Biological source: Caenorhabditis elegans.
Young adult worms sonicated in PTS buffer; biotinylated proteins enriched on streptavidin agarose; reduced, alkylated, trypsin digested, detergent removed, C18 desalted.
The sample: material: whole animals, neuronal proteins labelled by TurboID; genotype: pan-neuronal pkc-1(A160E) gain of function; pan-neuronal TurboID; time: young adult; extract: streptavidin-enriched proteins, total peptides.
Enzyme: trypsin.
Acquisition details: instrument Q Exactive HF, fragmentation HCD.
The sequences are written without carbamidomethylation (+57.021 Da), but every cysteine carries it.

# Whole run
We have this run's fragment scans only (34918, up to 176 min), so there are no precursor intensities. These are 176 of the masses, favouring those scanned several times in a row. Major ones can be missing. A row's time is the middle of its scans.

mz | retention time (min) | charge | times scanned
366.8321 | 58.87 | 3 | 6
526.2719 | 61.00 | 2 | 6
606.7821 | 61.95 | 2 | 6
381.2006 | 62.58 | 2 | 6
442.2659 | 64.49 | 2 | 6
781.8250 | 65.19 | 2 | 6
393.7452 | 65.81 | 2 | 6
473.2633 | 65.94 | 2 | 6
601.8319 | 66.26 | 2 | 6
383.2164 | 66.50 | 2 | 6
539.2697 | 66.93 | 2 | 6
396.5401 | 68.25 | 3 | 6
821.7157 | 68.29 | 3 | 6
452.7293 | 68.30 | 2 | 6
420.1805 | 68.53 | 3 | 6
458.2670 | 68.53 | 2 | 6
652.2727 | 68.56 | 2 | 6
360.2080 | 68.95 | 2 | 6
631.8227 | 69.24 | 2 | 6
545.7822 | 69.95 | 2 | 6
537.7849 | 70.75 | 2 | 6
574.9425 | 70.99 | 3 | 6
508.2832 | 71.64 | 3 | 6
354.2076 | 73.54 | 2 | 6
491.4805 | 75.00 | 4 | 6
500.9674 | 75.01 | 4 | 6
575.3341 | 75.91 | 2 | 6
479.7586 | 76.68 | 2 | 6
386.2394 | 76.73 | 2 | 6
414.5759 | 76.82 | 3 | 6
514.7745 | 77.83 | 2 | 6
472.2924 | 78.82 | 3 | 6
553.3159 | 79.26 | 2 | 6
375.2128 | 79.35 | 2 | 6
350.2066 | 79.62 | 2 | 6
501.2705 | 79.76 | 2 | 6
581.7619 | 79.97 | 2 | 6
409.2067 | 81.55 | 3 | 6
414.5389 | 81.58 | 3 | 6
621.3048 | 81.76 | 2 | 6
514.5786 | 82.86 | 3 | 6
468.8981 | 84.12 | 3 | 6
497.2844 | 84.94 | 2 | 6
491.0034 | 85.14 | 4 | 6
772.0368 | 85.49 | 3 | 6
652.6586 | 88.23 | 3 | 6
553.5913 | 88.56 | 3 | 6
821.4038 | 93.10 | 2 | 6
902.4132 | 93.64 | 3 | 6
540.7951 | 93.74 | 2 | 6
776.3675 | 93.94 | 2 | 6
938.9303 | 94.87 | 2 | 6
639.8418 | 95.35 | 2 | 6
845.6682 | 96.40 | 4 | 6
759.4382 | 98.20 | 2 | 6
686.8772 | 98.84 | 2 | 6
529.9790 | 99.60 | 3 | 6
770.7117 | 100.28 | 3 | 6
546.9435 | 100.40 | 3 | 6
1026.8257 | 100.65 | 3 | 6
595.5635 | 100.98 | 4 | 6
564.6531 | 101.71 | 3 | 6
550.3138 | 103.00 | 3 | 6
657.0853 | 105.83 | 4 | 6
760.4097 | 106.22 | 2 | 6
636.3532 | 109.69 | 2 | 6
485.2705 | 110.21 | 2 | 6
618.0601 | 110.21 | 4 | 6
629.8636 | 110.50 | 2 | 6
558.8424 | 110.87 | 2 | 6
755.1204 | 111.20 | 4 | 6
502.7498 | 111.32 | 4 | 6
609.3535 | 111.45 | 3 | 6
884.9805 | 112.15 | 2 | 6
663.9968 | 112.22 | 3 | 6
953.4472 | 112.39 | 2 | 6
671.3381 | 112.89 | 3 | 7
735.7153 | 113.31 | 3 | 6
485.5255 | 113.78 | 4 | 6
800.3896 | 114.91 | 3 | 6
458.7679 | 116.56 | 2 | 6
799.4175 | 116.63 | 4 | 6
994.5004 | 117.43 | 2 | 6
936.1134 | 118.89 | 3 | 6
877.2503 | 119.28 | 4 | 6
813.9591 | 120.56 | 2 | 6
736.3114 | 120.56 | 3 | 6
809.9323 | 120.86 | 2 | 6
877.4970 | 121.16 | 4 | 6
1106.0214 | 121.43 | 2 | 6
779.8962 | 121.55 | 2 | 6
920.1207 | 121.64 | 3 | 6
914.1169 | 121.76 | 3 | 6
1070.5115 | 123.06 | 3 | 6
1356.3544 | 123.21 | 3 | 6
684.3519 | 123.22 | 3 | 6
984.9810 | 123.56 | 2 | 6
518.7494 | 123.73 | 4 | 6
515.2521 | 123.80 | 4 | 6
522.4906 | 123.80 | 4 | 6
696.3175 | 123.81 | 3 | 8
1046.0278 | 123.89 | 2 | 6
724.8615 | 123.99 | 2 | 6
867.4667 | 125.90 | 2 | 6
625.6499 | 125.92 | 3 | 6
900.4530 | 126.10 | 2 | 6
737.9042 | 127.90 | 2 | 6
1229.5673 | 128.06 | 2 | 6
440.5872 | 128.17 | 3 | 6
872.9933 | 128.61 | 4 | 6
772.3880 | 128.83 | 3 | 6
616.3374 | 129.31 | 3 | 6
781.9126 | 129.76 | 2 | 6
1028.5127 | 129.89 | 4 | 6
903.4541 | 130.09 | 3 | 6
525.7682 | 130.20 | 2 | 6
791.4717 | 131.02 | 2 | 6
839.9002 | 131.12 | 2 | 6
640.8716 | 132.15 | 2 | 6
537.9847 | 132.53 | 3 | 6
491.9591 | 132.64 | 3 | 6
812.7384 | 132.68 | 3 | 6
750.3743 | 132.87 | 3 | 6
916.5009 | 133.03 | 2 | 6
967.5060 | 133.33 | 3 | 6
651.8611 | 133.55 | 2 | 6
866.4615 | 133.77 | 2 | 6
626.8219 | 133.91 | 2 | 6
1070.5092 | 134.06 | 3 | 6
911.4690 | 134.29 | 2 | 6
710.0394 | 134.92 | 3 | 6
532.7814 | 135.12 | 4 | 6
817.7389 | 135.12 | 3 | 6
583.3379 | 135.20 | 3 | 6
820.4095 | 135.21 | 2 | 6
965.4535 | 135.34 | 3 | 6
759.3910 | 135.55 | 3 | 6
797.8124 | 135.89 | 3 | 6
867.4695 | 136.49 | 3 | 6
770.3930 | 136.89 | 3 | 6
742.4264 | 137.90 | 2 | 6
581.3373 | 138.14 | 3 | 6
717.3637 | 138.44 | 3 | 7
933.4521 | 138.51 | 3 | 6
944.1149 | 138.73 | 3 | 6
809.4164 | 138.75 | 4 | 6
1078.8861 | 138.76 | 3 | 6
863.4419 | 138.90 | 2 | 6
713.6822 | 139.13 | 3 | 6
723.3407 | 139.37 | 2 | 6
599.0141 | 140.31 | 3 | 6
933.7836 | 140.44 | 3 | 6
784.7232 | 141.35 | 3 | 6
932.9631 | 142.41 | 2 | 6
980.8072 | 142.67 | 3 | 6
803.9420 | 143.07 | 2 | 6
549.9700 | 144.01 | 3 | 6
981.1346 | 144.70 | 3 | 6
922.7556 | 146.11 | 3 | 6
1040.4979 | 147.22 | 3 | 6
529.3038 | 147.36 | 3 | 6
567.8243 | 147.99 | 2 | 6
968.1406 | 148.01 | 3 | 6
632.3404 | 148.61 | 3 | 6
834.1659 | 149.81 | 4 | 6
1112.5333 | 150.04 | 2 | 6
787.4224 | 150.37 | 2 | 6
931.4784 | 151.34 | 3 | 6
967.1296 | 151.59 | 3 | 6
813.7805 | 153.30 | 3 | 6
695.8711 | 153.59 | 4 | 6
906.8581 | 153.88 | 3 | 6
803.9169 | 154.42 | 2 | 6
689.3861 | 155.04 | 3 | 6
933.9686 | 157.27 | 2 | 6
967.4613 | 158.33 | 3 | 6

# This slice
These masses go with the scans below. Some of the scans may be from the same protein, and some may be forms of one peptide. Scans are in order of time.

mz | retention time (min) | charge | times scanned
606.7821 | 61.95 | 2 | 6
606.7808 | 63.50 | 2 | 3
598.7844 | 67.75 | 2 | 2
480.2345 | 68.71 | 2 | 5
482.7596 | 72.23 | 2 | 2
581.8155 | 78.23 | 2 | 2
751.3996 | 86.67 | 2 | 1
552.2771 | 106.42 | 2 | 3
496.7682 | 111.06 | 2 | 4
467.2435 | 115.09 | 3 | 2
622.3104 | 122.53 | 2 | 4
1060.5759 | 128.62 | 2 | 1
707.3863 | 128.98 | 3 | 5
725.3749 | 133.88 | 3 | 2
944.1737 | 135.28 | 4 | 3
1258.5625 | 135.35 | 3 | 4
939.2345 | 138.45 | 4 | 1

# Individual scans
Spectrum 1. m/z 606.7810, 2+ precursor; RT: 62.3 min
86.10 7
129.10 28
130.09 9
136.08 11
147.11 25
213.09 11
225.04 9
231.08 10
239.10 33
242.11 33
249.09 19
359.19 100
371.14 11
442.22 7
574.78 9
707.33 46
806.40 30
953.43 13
Peptide: GTTM(+15.99)VGYQPDK
Match confidence: confident
Other possibilities: none found
Source protein: Glutamate decarboxylase 1 (unc-25, G5EDB7)
Matched peaks:
86.10 7 ?
129.10 28 y1-H2O
130.09 9 y1-NH3
136.08 11 immonium Y
147.11 25 y1
213.09 11 internal PD
225.04 9 ?
231.08 10 internal TM(+15.99)-H2O
239.10 33 ?
242.11 33 b3-H2O
249.09 19 internal TM(+15.99)
359.19 100 y3
371.14 11 ?
442.22 7 ?
574.78 9 precursor-CH4SO^2
707.33 46 y6
806.40 30 y7
953.43 13 y8

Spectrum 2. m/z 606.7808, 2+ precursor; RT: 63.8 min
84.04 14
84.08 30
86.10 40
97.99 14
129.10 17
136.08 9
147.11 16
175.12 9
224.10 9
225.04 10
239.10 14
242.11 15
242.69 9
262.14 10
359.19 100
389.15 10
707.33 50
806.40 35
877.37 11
Same precursor as scan 1. Shared peaks include that scan's y1, y3, y6 and y7.
Peptide: GTTM(+15.99)VGYQPDK
Match confidence: confident
Other possibilities: none found
Source protein: Glutamate decarboxylase 1 (unc-25, G5EDB7)
Matched peaks:
84.04 14 immonium Q-NH3
84.08 30 immonium K-NH3
86.10 40 ?
97.99 14 ?
129.10 17 y1-H2O
136.08 9 immonium Y
147.11 16 y1
175.12 9 ?
224.10 9 ?
225.04 10 ?
239.10 14 ?
242.11 15 b3-H2O
242.69 9 ?
262.14 10 y2
359.19 100 y3
389.15 10 b4-H2O
707.33 50 y6
806.40 35 y7
877.37 11 ?

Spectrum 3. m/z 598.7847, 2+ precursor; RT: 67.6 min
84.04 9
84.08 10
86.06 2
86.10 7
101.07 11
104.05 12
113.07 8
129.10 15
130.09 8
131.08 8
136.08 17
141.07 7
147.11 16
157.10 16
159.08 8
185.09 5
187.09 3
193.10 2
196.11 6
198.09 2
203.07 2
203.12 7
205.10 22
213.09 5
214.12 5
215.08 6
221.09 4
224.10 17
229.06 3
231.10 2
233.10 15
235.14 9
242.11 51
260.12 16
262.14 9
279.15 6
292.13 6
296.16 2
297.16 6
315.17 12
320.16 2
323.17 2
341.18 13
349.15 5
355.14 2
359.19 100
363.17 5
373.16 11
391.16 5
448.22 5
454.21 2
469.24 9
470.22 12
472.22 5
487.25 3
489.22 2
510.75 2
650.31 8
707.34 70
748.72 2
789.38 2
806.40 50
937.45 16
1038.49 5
Relative to scan 2, the neutral mass is about 15.99 Da lighter. The peaks in common include that scan's y1, y2, y3, y6 and y7.
Peptide: GTTMVGYQPDK
Match confidence: confident
Other possibilities: none found
Source protein: Glutamate decarboxylase 1 (unc-25, G5EDB7)
Matched peaks:
84.04 9 immonium Q-NH3
84.08 10 immonium K-NH3
86.06 2 ?
86.10 7 ?
101.07 11 immonium Q
104.05 12 immonium M
113.07 8 ?
129.10 15 y1-H2O
130.09 8 y1-NH3
131.08 8 a2
136.08 17 immonium Y
141.07 7 b2-H2O
147.11 16 y1
157.10 16 internal VG
159.08 8 b2
185.09 5 internal PD-CO
187.09 3 ?
193.10 2 internal GY-CO
196.11 6 ?
198.09 2 ?
203.07 2 ?
203.12 7 ?
205.10 22 internal TM-CO
213.09 5 internal PD
214.12 5 ?
215.08 6 internal TM-H2O
221.09 4 internal GY
224.10 17 ?
229.06 3 ?
231.10 2 ?
233.10 15 internal TM
235.14 9 ?
242.11 51 b3-H2O
260.12 16 b3
262.14 9 y2
279.15 6 ?
292.13 6 internal YQ
296.16 2 ?
297.16 6 ?
315.17 12 ?
320.16 2 internal VGY
323.17 2 ?
341.18 13 y3-H2O
349.15 5 internal GYQ
355.14 2 ?
359.19 100 y3
363.17 5 a4
373.16 11 b4-H2O
391.16 5 b4
448.22 5 internal VGYQ
454.21 2 ?
469.24 9 y4-H2O
470.22 12 y4-NH3
472.22 5 b5-H2O
487.25 3 y4
489.22 2 ?
510.75 2 y9-H2O^2
650.31 8 y5
707.34 70 y6
748.72 2 ?
789.38 2 y7-NH3
806.40 50 y7
937.45 16 y8
1038.49 5 y9

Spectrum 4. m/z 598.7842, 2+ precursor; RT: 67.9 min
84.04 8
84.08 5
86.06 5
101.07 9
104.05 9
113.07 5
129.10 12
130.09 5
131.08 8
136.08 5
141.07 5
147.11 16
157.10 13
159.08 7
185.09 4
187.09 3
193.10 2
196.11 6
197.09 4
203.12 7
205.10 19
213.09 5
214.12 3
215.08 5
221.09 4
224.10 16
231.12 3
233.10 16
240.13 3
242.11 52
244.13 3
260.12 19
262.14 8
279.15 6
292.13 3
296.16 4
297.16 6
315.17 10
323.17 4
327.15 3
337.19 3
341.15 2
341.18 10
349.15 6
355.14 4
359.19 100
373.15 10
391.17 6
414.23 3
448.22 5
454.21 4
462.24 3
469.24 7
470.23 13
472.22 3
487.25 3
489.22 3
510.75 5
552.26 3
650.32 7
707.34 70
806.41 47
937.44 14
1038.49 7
The same precursor as scan 3 and at about the same time. Recurring here: scan 3's y2, y3, y4, y5, y6, y7, y8 and y9.
Peptide: GTTMVGYQPDK
Match confidence: confident
Other possibilities: none found
Source protein: Glutamate decarboxylase 1 (unc-25, G5EDB7)
Matched peaks:
84.04 8 immonium Q-NH3
84.08 5 immonium K-NH3
86.06 5 ?
101.07 9 immonium Q
104.05 9 immonium M
113.07 5 ?
129.10 12 y1-H2O
130.09 5 y1-NH3
131.08 8 a2
136.08 5 immonium Y
141.07 5 b2-H2O
147.11 16 y1
157.10 13 internal VG
159.08 7 b2
185.09 4 internal PD-CO
187.09 3 ?
193.10 2 internal GY-CO
196.11 6 ?
197.09 4 ?
203.12 7 internal MV-CO
205.10 19 internal TM-CO
213.09 5 internal PD
214.12 3 ?
215.08 5 internal TM-H2O
221.09 4 internal GY
224.10 16 ?
231.12 3 internal MV
233.10 16 internal TM
240.13 3 ?
242.11 52 b3-H2O
244.13 3 y2-H2O
260.12 19 b3
262.14 8 y2
279.15 6 ?
292.13 3 internal YQ
296.16 4 ?
297.16 6 ?
315.17 10 ?
323.17 4 ?
327.15 3 ?
337.19 3 ?
341.15 2 internal QPD
341.18 10 y3-H2O
349.15 6 internal GYQ
355.14 4 ?
359.19 100 y3
373.15 10 b4-H2O
391.17 6 b4
414.23 3 ?
448.22 5 internal VGYQ
454.21 4 ?
462.24 3 ?
469.24 7 y4-H2O
470.23 13 y4-NH3
472.22 3 b5-H2O
487.25 3 y4
489.22 3 ?
510.75 5 y9-H2O^2
552.26 3 ?
650.32 7 y5
707.34 70 y6
806.41 47 y7
937.44 14 y8
1038.49 7 y9

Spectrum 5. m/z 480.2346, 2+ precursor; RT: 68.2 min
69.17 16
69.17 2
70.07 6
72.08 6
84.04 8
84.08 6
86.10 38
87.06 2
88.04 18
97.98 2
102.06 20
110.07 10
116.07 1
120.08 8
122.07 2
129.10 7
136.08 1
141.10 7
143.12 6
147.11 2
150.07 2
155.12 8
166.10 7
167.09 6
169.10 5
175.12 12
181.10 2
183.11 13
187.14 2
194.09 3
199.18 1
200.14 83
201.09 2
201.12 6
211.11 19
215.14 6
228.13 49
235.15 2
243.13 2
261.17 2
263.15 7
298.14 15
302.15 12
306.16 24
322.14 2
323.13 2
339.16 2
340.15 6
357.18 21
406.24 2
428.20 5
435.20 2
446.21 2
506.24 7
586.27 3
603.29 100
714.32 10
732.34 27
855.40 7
Peptide: NLEPAEMR
Match confidence: confident
Other possibilities: none found
Source protein: Glutamate decarboxylase 1 (unc-25, G5EDB7)
Matched peaks:
69.17 16 ?
69.17 2 ?
70.07 6 immonium P
72.08 6 ?
84.04 8 immonium E-H2O
84.08 6 ?
86.10 38 immonium L/I
87.06 2 a1
88.04 18 ?
97.98 2 ?
102.06 20 immonium E
110.07 10 ?
116.07 1 ?
120.08 8 ?
122.07 2 ?
129.10 7 ?
136.08 1 ?
141.10 7 internal PA-CO
143.12 6 ?
147.11 2 ?
150.07 2 ?
155.12 8 ?
166.10 7 ?
167.09 6 ?
169.10 5 internal PA
175.12 12 y1
181.10 2 ?
183.11 13 ?
187.14 2 ?
194.09 3 ?
199.18 1 ?
200.14 83 a2
201.09 2 internal AE
201.12 6 ?
211.11 19 b2-NH3
215.14 6 internal LE-CO
228.13 49 b2
235.15 2 ?
243.13 2 internal LE
261.17 2 ?
263.15 7 ?
298.14 15 internal EPA
302.15 12 y5^2
306.16 24 y2
322.14 2 ?
323.13 2 ?
339.16 2 b3-H2O
340.15 6 b3-NH3
357.18 21 b3
406.24 2 ?
428.20 5 ?
435.20 2 y3
446.21 2 ?
506.24 7 y4
586.27 3 ?
603.29 100 y5
714.32 10 y6-H2O
732.34 27 y6
855.40 7 ?

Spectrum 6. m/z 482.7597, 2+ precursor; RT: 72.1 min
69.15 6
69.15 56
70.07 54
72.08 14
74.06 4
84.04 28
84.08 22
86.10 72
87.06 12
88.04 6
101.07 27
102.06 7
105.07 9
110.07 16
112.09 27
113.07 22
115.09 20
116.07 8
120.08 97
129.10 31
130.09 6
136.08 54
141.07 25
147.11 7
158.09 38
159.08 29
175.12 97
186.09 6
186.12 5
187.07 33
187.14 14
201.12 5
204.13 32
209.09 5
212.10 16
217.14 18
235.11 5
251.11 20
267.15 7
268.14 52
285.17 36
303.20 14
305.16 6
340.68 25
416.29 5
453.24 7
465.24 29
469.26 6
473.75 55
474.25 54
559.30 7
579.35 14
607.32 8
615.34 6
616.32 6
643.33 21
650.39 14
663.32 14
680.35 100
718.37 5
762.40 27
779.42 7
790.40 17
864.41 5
Peptide: QRPNFFR
Match confidence: likely
Other possibilities: none found
Source protein: Glutamate decarboxylase 1 (unc-25, G5EDB7), if the peptide is right
Matched peaks:
69.15 6 ?
69.15 56 ?
70.07 54 immonium P
72.08 14 ?
74.06 4 ?
84.04 28 immonium Q-NH3
84.08 22 ?
86.10 72 ?
87.06 12 immonium N
88.04 6 ?
101.07 27 a1
102.06 7 ?
105.07 9 ?
110.07 16 ?
112.09 27 immonium R-NH3
113.07 22 ?
115.09 20 ?
116.07 8 ?
120.08 97 immonium F
129.10 31 ?
130.09 6 ?
136.08 54 ?
141.07 25 ?
147.11 7 ?
158.09 38 y1-NH3
159.08 29 ?
175.12 97 y1
186.09 6 ?
186.12 5 ?
187.07 33 ?
187.14 14 ?
201.12 5 ?
204.13 32 ?
209.09 5 ?
212.10 16 internal PN
217.14 18 ?
235.11 5 ?
251.11 20 ?
267.15 7 b2-H2O
268.14 52 b2-NH3
285.17 36 b2
303.20 14 ?
305.16 6 y2-NH3
340.68 25 y5^2
416.29 5 ?
453.24 7 ?
465.24 29 ?
469.26 6 y3
473.75 55 precursor-H2O^2
474.25 54 precursor-NH3^2
559.30 7 ?
579.35 14 ?
607.32 8 ?
615.34 6 a5
616.32 6 ?
643.33 21 b5
650.39 14 ?
663.32 14 y5-NH3
680.35 100 y5
718.37 5 ?
762.40 27 a6
779.42 7 ?
790.40 17 b6
864.41 5 ?
Apparently also in the isolation window: ADEAYLVGK/2 at m/z 483.25, with 147.11 = y1; 187.07 = b2; 204.13 = y2; 303.20 = y3; 416.29 = y4; 579.35 = y5; 650.39 = y6

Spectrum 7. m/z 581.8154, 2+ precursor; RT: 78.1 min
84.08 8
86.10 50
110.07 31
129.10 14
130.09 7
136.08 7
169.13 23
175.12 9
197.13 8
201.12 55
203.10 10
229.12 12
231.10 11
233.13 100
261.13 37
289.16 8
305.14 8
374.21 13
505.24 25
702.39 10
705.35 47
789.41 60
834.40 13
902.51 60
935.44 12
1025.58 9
Peptide: M(+15.99)IISNQAITR
Match confidence: probable
Other possibilities: none found
Source protein: Glutamate decarboxylase 1 (unc-25, G5EDB7)
Matched peaks:
84.08 8 ?
86.10 50 immonium L/I
110.07 31 ?
129.10 14 ?
130.09 7 ?
136.08 7 ?
169.13 23 ?
175.12 9 y1
197.13 8 b2-CH4SO
201.12 55 internal IS
203.10 10 ?
229.12 12 ?
231.10 11 ?
233.13 100 a2
261.13 37 b2
289.16 8 ?
305.14 8 ?
374.21 13 b3
505.24 25 ?
702.39 10 y6
705.35 47 ?
789.41 60 ?
834.40 13 ?
902.51 60 y8
935.44 12 ?
1025.58 9 ?

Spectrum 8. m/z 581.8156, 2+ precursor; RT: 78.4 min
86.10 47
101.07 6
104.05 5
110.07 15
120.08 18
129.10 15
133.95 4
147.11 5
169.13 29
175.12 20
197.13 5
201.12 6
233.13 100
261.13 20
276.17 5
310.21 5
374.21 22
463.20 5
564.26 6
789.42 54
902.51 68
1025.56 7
Same precursor as scan 7 and at about the same time. The peaks in common include scan 7's b2, b3, y1 and y8.
Peptide: M(+15.99)IISNQAITR
Match confidence: probable
Other possibilities: none found
Source protein: Glutamate decarboxylase 1 (unc-25, G5EDB7)
Matched peaks:
86.10 47 immonium L/I
101.07 6 immonium Q
104.05 5 immonium M
110.07 15 ?
120.08 18 ?
129.10 15 ?
133.95 4 ?
147.11 5 ?
169.13 29 ?
175.12 20 y1
197.13 5 b2-CH4SO
201.12 6 internal IS
233.13 100 a2
261.13 20 b2
276.17 5 y2
310.21 5 b3-CH4SO
374.21 22 b3
463.20 5 ?
564.26 6 ?
789.42 54 y7
902.51 68 y8
1025.56 7 ?

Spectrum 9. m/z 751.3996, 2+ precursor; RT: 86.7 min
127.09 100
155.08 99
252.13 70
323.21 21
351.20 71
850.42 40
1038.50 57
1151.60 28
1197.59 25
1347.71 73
Peptide: GPPVISTPDVQYTK
Match confidence: probable
Other possibilities: none found
Source protein: TGF-beta-activated kinase 1 and MAP3K7-binding protein 1 (tap-1, G5EEM6)
Matched peaks:
127.09 100 a2
155.08 99 b2
252.13 70 b3
323.21 21 a4
351.20 71 b4
850.42 40 y7
1038.50 57 y9
1151.60 28 y10
1197.59 25 ?
1347.71 73 y12

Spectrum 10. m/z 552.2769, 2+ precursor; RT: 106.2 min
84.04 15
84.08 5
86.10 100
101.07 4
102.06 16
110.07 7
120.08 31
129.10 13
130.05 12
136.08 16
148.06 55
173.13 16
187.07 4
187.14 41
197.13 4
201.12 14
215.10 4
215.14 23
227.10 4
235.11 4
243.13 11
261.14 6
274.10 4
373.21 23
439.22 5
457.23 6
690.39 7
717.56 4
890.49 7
Peptide: EIVDIGESLE
Match confidence: probable
Other possibilities: none found
Source protein: Glutamate decarboxylase 1 (unc-25, G5EDB7)
Matched peaks:
84.04 15 immonium E-H2O
84.08 5 ?
86.10 100 immonium L/I
101.07 4 ?
102.06 16 a1
110.07 7 ?
120.08 31 ?
129.10 13 ?
130.05 12 y1-H2O
136.08 16 ?
148.06 55 y1
173.13 16 internal SL-CO
187.07 4 internal GE
187.14 41 ?
197.13 4 ?
201.12 14 internal SL
215.10 4 internal VD
215.14 23 a2
227.10 4 ?
235.11 4 ?
243.13 11 b2
261.14 6 y2
274.10 4 internal GES
373.21 23 ?
439.22 5 b4-H2O
457.23 6 b4
690.39 7 ?
717.56 4 ?
890.49 7 ?

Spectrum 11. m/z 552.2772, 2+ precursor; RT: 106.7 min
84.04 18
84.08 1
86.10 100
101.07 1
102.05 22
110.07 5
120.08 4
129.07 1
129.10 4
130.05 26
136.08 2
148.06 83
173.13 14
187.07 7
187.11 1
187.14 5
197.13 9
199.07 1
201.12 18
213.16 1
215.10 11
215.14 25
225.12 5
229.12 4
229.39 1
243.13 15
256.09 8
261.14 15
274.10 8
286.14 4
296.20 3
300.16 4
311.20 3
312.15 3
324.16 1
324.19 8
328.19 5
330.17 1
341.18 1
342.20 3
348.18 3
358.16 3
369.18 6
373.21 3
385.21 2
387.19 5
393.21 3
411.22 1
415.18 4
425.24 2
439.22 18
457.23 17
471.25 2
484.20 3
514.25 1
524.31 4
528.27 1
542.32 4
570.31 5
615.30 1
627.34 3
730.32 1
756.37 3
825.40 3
The same precursor as scan 10. Recurring here: scan 10's b2, b4, y1 and y2.
Peptide: EIVDIGESLE
Match confidence: confident
Other possibilities: none found
Source protein: Glutamate decarboxylase 1 (unc-25, G5EDB7)
Matched peaks:
84.04 18 immonium E-H2O
84.08 1 ?
86.10 100 immonium L/I
101.07 1 ?
102.05 22 a1
110.07 5 ?
120.08 4 ?
129.07 1 ?
129.10 4 ?
130.05 26 y1-H2O
136.08 2 ?
148.06 83 y1
173.13 14 internal SL-CO
187.07 7 internal GE
187.11 1 internal VD-CO
187.14 5 ?
197.13 9 ?
199.07 1 ?
201.12 18 internal SL
213.16 1 internal IV
215.10 11 internal VD
215.14 25 a2
225.12 5 b2-H2O
229.12 4 internal DI
229.39 1 ?
243.13 15 b2
256.09 8 internal GES-H2O
261.14 15 y2
274.10 8 internal GES
286.14 4 internal DIG
296.20 3 ?
300.16 4 internal IGE
311.20 3 ?
312.15 3 ?
324.16 1 ?
324.19 8 b3-H2O
328.19 5 internal IVD
330.17 1 y3-H2O
341.18 1 ?
342.20 3 b3
348.18 3 y3
358.16 3 ?
369.18 6 ?
373.21 3 ?
385.21 2 internal VDIG
387.19 5 internal IGES
393.21 3 ?
411.22 1 ?
415.18 4 internal DIGE
425.24 2 ?
439.22 18 b4-H2O
457.23 17 b4
471.25 2 ?
484.20 3 ?
514.25 1 ?
524.31 4 ?
528.27 1 ?
542.32 4 a5
570.31 5 b5
615.30 1 ?
627.34 3 b6
730.32 1 ?
756.37 3 b7
825.40 3 b8-H2O

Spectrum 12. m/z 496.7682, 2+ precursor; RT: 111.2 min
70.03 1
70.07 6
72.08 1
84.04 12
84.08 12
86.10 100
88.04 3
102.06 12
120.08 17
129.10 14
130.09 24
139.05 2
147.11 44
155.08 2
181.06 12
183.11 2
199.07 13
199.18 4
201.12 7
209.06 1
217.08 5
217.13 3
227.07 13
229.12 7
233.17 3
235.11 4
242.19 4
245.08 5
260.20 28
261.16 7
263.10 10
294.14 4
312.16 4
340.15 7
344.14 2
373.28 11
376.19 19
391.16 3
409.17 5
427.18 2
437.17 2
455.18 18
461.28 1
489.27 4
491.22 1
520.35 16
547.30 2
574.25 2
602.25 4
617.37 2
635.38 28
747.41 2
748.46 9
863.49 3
Peptide: EDLDFLIK
Match confidence: confident
Other possibilities: none found
Source protein: Glutamate decarboxylase 1 (unc-25, G5EDB7)
Matched peaks:
70.03 1 ?
70.07 6 ?
72.08 1 ?
84.04 12 immonium E-H2O
84.08 12 immonium K-NH3
86.10 100 immonium L/I
88.04 3 immonium D
102.06 12 a1
120.08 17 immonium F
129.10 14 y1-H2O
130.09 24 y1-NH3
139.05 2 ?
147.11 44 y1
155.08 2 ?
181.06 12 ?
183.11 2 ?
199.07 13 ?
199.18 4 ?
201.12 7 internal DL-CO
209.06 1 ?
217.08 5 a2
217.13 3 ?
227.07 13 b2-H2O
229.12 7 internal DL
233.17 3 internal FL-CO
235.11 4 internal DF-CO
242.19 4 y2-H2O
245.08 5 b2
260.20 28 y2
261.16 7 internal FL
263.10 10 internal DF
294.14 4 ?
312.16 4 ?
340.15 7 b3-H2O
344.14 2 internal DLD
373.28 11 y3
376.19 19 internal LDF
391.16 3 ?
409.17 5 ?
427.18 2 ?
437.17 2 ?
455.18 18 b4-H2O
461.28 1 ?
489.27 4 internal LDFL
491.22 1 internal DLDF
520.35 16 y4
547.30 2 ?
574.25 2 ?
602.25 4 b5-H2O
617.37 2 y5-H2O
635.38 28 y5
747.41 2 ?
748.46 9 y6
863.49 3 y7

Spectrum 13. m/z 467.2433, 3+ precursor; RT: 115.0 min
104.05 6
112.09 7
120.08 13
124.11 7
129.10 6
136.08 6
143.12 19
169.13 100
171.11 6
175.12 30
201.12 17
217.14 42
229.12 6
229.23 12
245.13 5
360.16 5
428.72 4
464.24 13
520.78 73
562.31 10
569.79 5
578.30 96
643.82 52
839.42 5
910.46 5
Peptide: LMDLANYFTRR
Match confidence: confident
Other possibilities: none found
Source protein: Glutamate decarboxylase 1 (unc-25, G5EDB7)
Matched peaks:
104.05 6 immonium M
112.09 7 immonium R-NH3
120.08 13 immonium F
124.11 7 ?
129.10 6 ?
136.08 6 immonium Y
143.12 19 ?
169.13 100 ?
171.11 6 ?
175.12 30 y1
201.12 17 internal DL-CO
217.14 42 a2
229.12 6 internal DL
229.23 12 ?
245.13 5 b2
360.16 5 b3
428.72 4 y6^2
464.24 13 y7^2
520.78 73 y8^2
562.31 10 y4-NH3
569.79 5 y9-NH3^2
578.30 96 y9^2
643.82 52 y10^2
839.42 5 y6-NH3
910.46 5 y7-NH3

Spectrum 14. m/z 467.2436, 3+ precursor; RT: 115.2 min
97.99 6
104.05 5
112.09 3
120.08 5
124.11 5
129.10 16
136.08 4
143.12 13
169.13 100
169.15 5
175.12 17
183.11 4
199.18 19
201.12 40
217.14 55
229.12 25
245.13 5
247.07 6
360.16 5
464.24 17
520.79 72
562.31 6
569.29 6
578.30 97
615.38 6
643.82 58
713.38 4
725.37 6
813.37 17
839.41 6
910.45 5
The same precursor as scan 13 and at about the same time. Recurring here: that scan's b2, b3, y1, y7^2, y8^2, y9^2 and y10^2.
Peptide: LMDLANYFTRR
Match confidence: confident
Other possibilities: none found
Source protein: Glutamate decarboxylase 1 (unc-25, G5EDB7)
Matched peaks:
97.99 6 ?
104.05 5 immonium M
112.09 3 immonium R-NH3
120.08 5 immonium F
124.11 5 ?
129.10 16 ?
136.08 4 immonium Y
143.12 13 ?
169.13 100 ?
169.15 5 ?
175.12 17 y1
183.11 4 ?
199.18 19 ?
201.12 40 internal DL-CO
217.14 55 a2
229.12 25 internal DL
245.13 5 b2
247.07 6 internal MD
360.16 5 b3
464.24 17 y7^2
520.79 72 y8^2
562.31 6 y4-NH3
569.29 6 y9-H2O^2
578.30 97 y9^2
615.38 6 ?
643.82 58 y10^2
713.38 4 ?
725.37 6 y5-NH3
813.37 17 ?
839.41 6 y6-NH3
910.45 5 y7-NH3

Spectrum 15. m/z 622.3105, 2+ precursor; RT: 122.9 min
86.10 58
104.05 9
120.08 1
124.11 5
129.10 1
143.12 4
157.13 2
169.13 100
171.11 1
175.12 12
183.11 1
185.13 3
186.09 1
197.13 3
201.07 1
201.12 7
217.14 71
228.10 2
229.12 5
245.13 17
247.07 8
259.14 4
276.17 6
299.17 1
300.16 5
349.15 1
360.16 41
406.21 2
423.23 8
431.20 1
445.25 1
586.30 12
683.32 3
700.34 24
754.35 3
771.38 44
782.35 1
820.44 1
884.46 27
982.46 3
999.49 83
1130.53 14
Relative to scan 13, the neutral mass is about 156.10 Da lighter. The peaks in common include scan 13's b2, b3 and y1.
Peptide: LMDLANYFTR
Match confidence: confident
Other possibilities: none found
Source protein: Glutamate decarboxylase 1 (unc-25, G5EDB7)
Matched peaks:
86.10 58 immonium L/I
104.05 9 immonium M
120.08 1 immonium F
124.11 5 ?
129.10 1 ?
143.12 4 ?
157.13 2 internal LA-CO
169.13 100 ?
171.11 1 ?
175.12 12 y1
183.11 1 ?
185.13 3 internal LA
186.09 1 internal AN
197.13 3 ?
201.07 1 ?
201.12 7 internal DL-CO
217.14 71 a2
228.10 2 ?
229.12 5 internal DL
245.13 17 b2
247.07 8 internal MD
259.14 4 y2-NH3
276.17 6 y2
299.17 1 internal LAN
300.16 5 internal DLA
349.15 1 internal ANY
360.16 41 b3
406.21 2 y3-NH3
423.23 8 y3
431.20 1 internal MDLA
445.25 1 ?
586.30 12 y4
683.32 3 y5-NH3
700.34 24 y5
754.35 3 y6-NH3
771.38 44 y6
782.35 1 ?
820.44 1 ?
884.46 27 y7
982.46 3 y8-NH3
999.49 83 y8
1130.53 14 y9

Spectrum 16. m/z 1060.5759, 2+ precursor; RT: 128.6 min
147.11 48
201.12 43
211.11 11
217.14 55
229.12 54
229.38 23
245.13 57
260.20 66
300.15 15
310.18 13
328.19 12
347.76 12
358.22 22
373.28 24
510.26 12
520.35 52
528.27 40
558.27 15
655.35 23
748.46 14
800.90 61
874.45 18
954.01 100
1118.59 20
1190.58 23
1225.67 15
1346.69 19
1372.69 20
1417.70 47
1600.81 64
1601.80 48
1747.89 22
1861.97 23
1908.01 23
Relative to scan 12, the neutral mass is about 1127.62 Da heavier. Shared peaks include scan 12's y1, y2, y3, y4 and y6. Shifted by that mass: that scan's b2 to 1372.69 (b12 here).
Peptide: MIISNQAITREDLDFLIK
Match confidence: probable
Other possibilities: none found
Source protein: Glutamate decarboxylase 1 (unc-25, G5EDB7)
Matched peaks:
147.11 48 y1
201.12 43 internal IS
211.11 11 ?
217.14 55 a2
229.12 54 internal DL
229.38 23 ?
245.13 57 b2
260.20 66 y2
300.15 15 ?
310.18 13 ?
328.19 12 ?
347.76 12 ?
358.22 22 b3
373.28 24 y3
510.26 12 ?
520.35 52 y4
528.27 40 ?
558.27 15 ?
655.35 23 ?
748.46 14 y6
800.90 61 b14^2
874.45 18 b15^2
954.01 100 ?
1118.59 20 ?
1190.58 23 ?
1225.67 15 ?
1346.69 19 ?
1372.69 20 b12
1417.70 47 ?
1600.81 64 b14
1601.80 48 ?
1747.89 22 b15
1861.97 23 ?
1908.01 23 ?

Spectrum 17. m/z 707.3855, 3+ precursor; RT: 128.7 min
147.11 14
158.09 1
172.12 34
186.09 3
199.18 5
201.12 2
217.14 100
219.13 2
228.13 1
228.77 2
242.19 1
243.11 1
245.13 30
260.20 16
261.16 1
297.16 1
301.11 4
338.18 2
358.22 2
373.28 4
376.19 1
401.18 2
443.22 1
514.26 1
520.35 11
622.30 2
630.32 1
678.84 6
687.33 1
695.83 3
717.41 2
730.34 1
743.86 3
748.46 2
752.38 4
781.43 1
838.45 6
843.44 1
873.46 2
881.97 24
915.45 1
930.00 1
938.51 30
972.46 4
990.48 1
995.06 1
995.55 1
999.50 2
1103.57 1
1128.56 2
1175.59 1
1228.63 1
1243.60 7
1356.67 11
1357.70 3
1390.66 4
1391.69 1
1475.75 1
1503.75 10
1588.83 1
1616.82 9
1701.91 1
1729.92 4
The same neutral mass as scan 16, at another charge and at about the same time. Shared peaks include scan 16's b2, b3, y1, y2, y3, y4 and y6.
Peptide: MIISNQAITREDLDFLIK
Match confidence: confident
Other possibilities: none found
Source protein: Glutamate decarboxylase 1 (unc-25, G5EDB7)
Matched peaks:
147.11 14 y1
158.09 1 ?
172.12 34 ?
186.09 3 ?
199.18 5 ?
201.12 2 internal IS
217.14 100 a2
219.13 2 ?
228.13 1 ?
228.77 2 ?
242.19 1 y2-H2O
243.11 1 internal NQ
245.13 30 b2
260.20 16 y2
261.16 1 internal FL
297.16 1 ?
301.11 4 ?
338.18 2 ?
358.22 2 b3
373.28 4 y3
376.19 1 internal LDF
401.18 2 internal RED
443.22 1 internal ISNQ
514.26 1 internal REDL
520.35 11 y4
622.30 2 ?
630.32 1 ?
678.84 6 ?
687.33 1 ?
695.83 3 ?
717.41 2 y12^2
730.34 1 ?
743.86 3 ?
748.46 2 y6
752.38 4 ?
781.43 1 y13^2
838.45 6 y14^2
843.44 1 ?
873.46 2 y15-NH3^2
881.97 24 y15^2
915.45 1 ?
930.00 1 y16-NH3^2
938.51 30 y16^2
972.46 4 ?
990.48 1 ?
995.06 1 y17^2
995.55 1 ?
999.50 2 ?
1103.57 1 ?
1128.56 2 ?
1175.59 1 ?
1228.63 1 ?
1243.60 7 ?
1356.67 11 ?
1357.70 3 ?
1390.66 4 ?
1391.69 1 ?
1475.75 1 ?
1503.75 10 ?
1588.83 1 ?
1616.82 9 ?
1701.91 1 ?
1729.92 4 ?

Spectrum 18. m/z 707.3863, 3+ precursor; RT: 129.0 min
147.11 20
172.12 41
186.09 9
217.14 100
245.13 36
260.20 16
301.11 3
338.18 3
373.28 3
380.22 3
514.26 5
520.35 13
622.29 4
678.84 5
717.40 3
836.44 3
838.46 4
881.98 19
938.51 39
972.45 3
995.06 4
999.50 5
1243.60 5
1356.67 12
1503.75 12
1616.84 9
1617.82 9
Same neutral mass as scan 16, in a different charge state and at about the same time. The peaks in common include that scan's b2, y1, y2, y3 and y4.
Peptide: MIISNQAITREDLDFLIK
Match confidence: confident
Other possibilities: none found
Source protein: Glutamate decarboxylase 1 (unc-25, G5EDB7)
Matched peaks:
147.11 20 y1
172.12 41 ?
186.09 9 ?
217.14 100 a2
245.13 36 b2
260.20 16 y2
301.11 3 ?
338.18 3 ?
373.28 3 y3
380.22 3 ?
514.26 5 internal REDL
520.35 13 y4
622.29 4 ?
678.84 5 ?
717.40 3 y12^2
836.44 3 ?
838.46 4 y14^2
881.98 19 y15^2
938.51 39 y16^2
972.45 3 ?
995.06 4 y17^2
999.50 5 ?
1243.60 5 ?
1356.67 12 ?
1503.75 12 ?
1616.84 9 ?
1617.82 9 ?

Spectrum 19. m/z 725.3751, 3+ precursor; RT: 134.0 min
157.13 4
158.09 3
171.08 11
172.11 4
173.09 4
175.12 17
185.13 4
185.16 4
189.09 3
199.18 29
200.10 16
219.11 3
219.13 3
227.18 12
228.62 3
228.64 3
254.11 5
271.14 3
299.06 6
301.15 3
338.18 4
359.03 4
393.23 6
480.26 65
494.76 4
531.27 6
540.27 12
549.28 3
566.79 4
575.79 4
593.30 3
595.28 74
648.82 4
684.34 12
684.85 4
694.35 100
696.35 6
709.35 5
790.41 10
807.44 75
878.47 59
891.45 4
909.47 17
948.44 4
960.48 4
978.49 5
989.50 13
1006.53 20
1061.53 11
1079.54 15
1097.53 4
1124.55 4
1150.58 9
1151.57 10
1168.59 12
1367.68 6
Peptide: LIEDHTVTSTAQALVDSFAR
Match confidence: confident
Other possibilities: none found
Source protein: TGF-beta-activated kinase 1 and MAP3K7-binding protein 1 (tap-1, G5EEM6)
Matched peaks:
157.13 4 internal AL-CO
158.09 3 y1-NH3
171.08 11 internal TS-H2O
172.11 4 internal AQ-CO
173.09 4 internal TA
175.12 17 y1
185.13 4 internal AL
185.16 4 ?
189.09 3 internal TS
199.18 29 a2
200.10 16 internal AQ
219.11 3 internal FA
219.13 3 ?
227.18 12 b2
228.62 3 ?
228.64 3 ?
254.11 5 ?
271.14 3 internal AQA
299.06 6 ?
301.15 3 internal TAQ
338.18 4 internal HTV
359.03 4 ?
393.23 6 y3
480.26 65 y4
494.76 4 y9-H2O^2
531.27 6 ?
540.27 12 b10-H2O^2
549.28 3 b10^2
566.79 4 ?
575.79 4 b11-H2O^2
593.30 3 ?
595.28 74 y5
648.82 4 b12^2
684.34 12 b13^2
684.85 4 ?
694.35 100 y6
696.35 6 ?
709.35 5 b6
790.41 10 b15^2
807.44 75 y7
878.47 59 y8
891.45 4 b17^2
909.47 17 b8
948.44 4 ?
960.48 4 ?
978.49 5 b9-H2O
989.50 13 y9-NH3
1006.53 20 y9
1061.53 11 ?
1079.54 15 b10-H2O
1097.53 4 b10
1124.55 4 ?
1150.58 9 b11-H2O
1151.57 10 b11-H2O 13C
1168.59 12 b11
1367.68 6 b13

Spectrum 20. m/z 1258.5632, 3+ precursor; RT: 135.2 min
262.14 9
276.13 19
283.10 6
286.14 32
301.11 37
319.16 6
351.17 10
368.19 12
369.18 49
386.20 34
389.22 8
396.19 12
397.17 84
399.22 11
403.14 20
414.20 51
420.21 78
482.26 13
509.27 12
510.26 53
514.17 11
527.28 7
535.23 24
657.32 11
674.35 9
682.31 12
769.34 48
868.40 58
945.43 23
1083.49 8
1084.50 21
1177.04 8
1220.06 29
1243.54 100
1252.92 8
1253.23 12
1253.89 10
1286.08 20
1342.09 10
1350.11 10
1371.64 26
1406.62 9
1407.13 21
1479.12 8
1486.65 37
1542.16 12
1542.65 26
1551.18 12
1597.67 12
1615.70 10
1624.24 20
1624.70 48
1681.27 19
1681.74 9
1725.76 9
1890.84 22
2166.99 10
Peptide: QDGLLFQCNQMSADYLFQQDKPYDVSFDTGDK
Match confidence: confident
Other possibilities: none found
Source protein: Glutamate decarboxylase 1 (unc-25, G5EDB7)
Matched peaks:
262.14 9 y2
276.13 19 internal FQ
283.10 6 b3-H2O
286.14 32 internal DGL
301.11 37 b3
319.16 6 y3
351.17 10 ?
368.19 12 ?
369.18 49 ?
386.20 34 a4
389.22 8 internal LFQ
396.19 12 b4-H2O
397.17 84 b4-NH3
399.22 11 internal DGLL
403.14 20 internal QCN
414.20 51 b4
420.21 78 y4
482.26 13 ?
509.27 12 b5-H2O
510.26 53 b5-NH3
514.17 11 ?
527.28 7 b5
535.23 24 y5
657.32 11 b6-NH3
674.35 9 b6
682.31 12 y6
769.34 48 y7
868.40 58 y8
945.43 23 y16^2
1083.49 8 y18^2
1084.50 21 ?
1177.04 8 ?
1220.06 29 y21^2
1243.54 100 y11
1252.92 8 ?
1253.23 12 ?
1253.89 10 ?
1286.08 20 ?
1342.09 10 ?
1350.11 10 ?
1371.64 26 y12
1406.62 9 y24^2
1407.13 21 y24^2 13C
1479.12 8 ?
1486.65 37 y13
1542.16 12 y26-NH3^2
1542.65 26 ?
1551.18 12 ?
1597.67 12 ?
1615.70 10 y27-NH3^2
1624.24 20 ?
1624.70 48 ?
1681.27 19 ?
1681.74 9 ?
1725.76 9 y15-NH3
1890.84 22 ?
2166.99 10 ?

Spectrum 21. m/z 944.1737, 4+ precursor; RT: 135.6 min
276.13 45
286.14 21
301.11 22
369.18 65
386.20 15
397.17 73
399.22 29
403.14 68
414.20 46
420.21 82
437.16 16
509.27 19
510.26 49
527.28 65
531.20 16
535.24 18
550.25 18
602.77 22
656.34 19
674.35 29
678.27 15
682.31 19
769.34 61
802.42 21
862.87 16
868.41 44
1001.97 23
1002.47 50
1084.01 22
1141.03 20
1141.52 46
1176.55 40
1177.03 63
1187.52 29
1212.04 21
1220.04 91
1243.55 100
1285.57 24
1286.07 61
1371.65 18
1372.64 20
The same neutral mass as scan 20, in a different charge state and at about the same time. Shared peaks include scan 20's y4, y5, y6, y7, y8, y11, y12 and y21^2.
Peptide: QDGLLFQCNQMSADYLFQQDKPYDVSFDTGDK
Match confidence: confident
Other possibilities: none found
Source protein: Glutamate decarboxylase 1 (unc-25, G5EDB7)
Matched peaks:
276.13 45 internal FQ
286.14 21 internal DGL
301.11 22 b3
369.18 65 ?
386.20 15 a4
397.17 73 b4-NH3
399.22 29 internal DGLL
403.14 68 internal QCN
414.20 46 b4
420.21 82 y4
437.16 16 ?
509.27 19 b5-H2O
510.26 49 b5-NH3
527.28 65 b5
531.20 16 internal QCNQ
535.24 18 y5
550.25 18 ?
602.77 22 ?
656.34 19 b6-H2O
674.35 29 b6
678.27 15 ?
682.31 19 y6
769.34 61 y7
802.42 21 b7
862.87 16 ?
868.41 44 y8
1001.97 23 y17^2
1002.47 50 y17^2 13C
1084.01 22 ?
1141.03 20 y19^2
1141.52 46 y19^2 13C
1176.55 40 y20^2
1177.03 63 ?
1187.52 29 b10-NH3
1212.04 21 ?
1220.04 91 y21^2
1243.55 100 y11
1285.57 24 y22^2
1286.07 61 y22^2 13C
1371.65 18 y12
1372.64 20 y12 13C

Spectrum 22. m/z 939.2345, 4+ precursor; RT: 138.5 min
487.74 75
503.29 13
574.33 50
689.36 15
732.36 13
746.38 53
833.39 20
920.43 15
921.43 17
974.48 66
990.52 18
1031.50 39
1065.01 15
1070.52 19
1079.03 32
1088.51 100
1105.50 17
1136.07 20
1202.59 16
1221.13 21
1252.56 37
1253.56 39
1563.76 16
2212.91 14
Peptide: AVIPANLIDDKTIYHLNPCGSFIIGGPMGDAGLTGR
Match confidence: possible
Other possibilities: none found
Source protein: Probable S-adenosylmethionine synthase 3 (sams-3, P50305) (or a close relative), if the peptide is right
Matched peaks:
487.74 75 y10^2
503.29 13 y5
574.33 50 y6
689.36 15 y7
732.36 13 ?
746.38 53 y8
833.39 20 ?
920.43 15 ?
921.43 17 ?
974.48 66 y10
990.52 18 ?
1031.50 39 y11
1065.01 15 ?
1070.52 19 ?
1079.03 32 ?
1088.51 100 y12
1105.50 17 ?
1136.07 20 ?
1202.59 16 ?
1221.13 21 ?
1252.56 37 ?
1253.56 39 ?
1563.76 16 ?
2212.91 14 ?

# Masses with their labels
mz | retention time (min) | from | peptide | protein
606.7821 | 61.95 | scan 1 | GTTM(+15.99)VGYQPDK | unc-25
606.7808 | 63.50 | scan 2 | GTTM(+15.99)VGYQPDK | unc-25
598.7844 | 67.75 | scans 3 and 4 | GTTMVGYQPDK | unc-25
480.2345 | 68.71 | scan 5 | NLEPAEMR | unc-25
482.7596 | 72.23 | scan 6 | QRPNFFR (uncertain) | unc-25, if the peptide is right
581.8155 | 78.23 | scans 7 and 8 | M(+15.99)IISNQAITR | unc-25
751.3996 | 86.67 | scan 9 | GPPVISTPDVQYTK | tap-1
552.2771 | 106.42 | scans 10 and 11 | EIVDIGESLE | unc-25
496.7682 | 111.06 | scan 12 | EDLDFLIK | unc-25
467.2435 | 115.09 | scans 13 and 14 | LMDLANYFTRR | unc-25
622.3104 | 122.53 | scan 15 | LMDLANYFTR | unc-25
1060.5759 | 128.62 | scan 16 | MIISNQAITREDLDFLIK | unc-25
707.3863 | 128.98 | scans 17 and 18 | MIISNQAITREDLDFLIK | unc-25
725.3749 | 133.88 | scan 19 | LIEDHTVTSTAQALVDSFAR | tap-1
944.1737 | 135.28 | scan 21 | QDGLLFQCNQMSADYLFQQDKPYDVSFDTGDK | unc-25
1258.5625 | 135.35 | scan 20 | QDGLLFQCNQMSADYLFQQDKPYDVSFDTGDK | unc-25
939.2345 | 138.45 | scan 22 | AVIPANLIDDKTIYHLNPCGSFIIGGPMGDAGLTGR (uncertain) | sams-3 (or a close relative), if the peptide is right

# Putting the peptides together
- Scans 1, 2, 3, 4, 5, 7, 8, 10, 11, 12, 13, 14, 15, 16, 17, 18, 20 and 21: 9 peptides of Glutamate decarboxylase 1 (unc-25, G5EDB7). These scans cover residues 335-366, 398-408, 438-445, 463-473 and 481-508 of its 508 residues. Scan 6 may belong here too.
- Scans 9 and 19: 2 peptides of TGF-beta-activated kinase 1 and MAP3K7-binding protein 1 (tap-1, G5EEM6). These scans cover residues 230-243 and 278-297 of its 386 residues.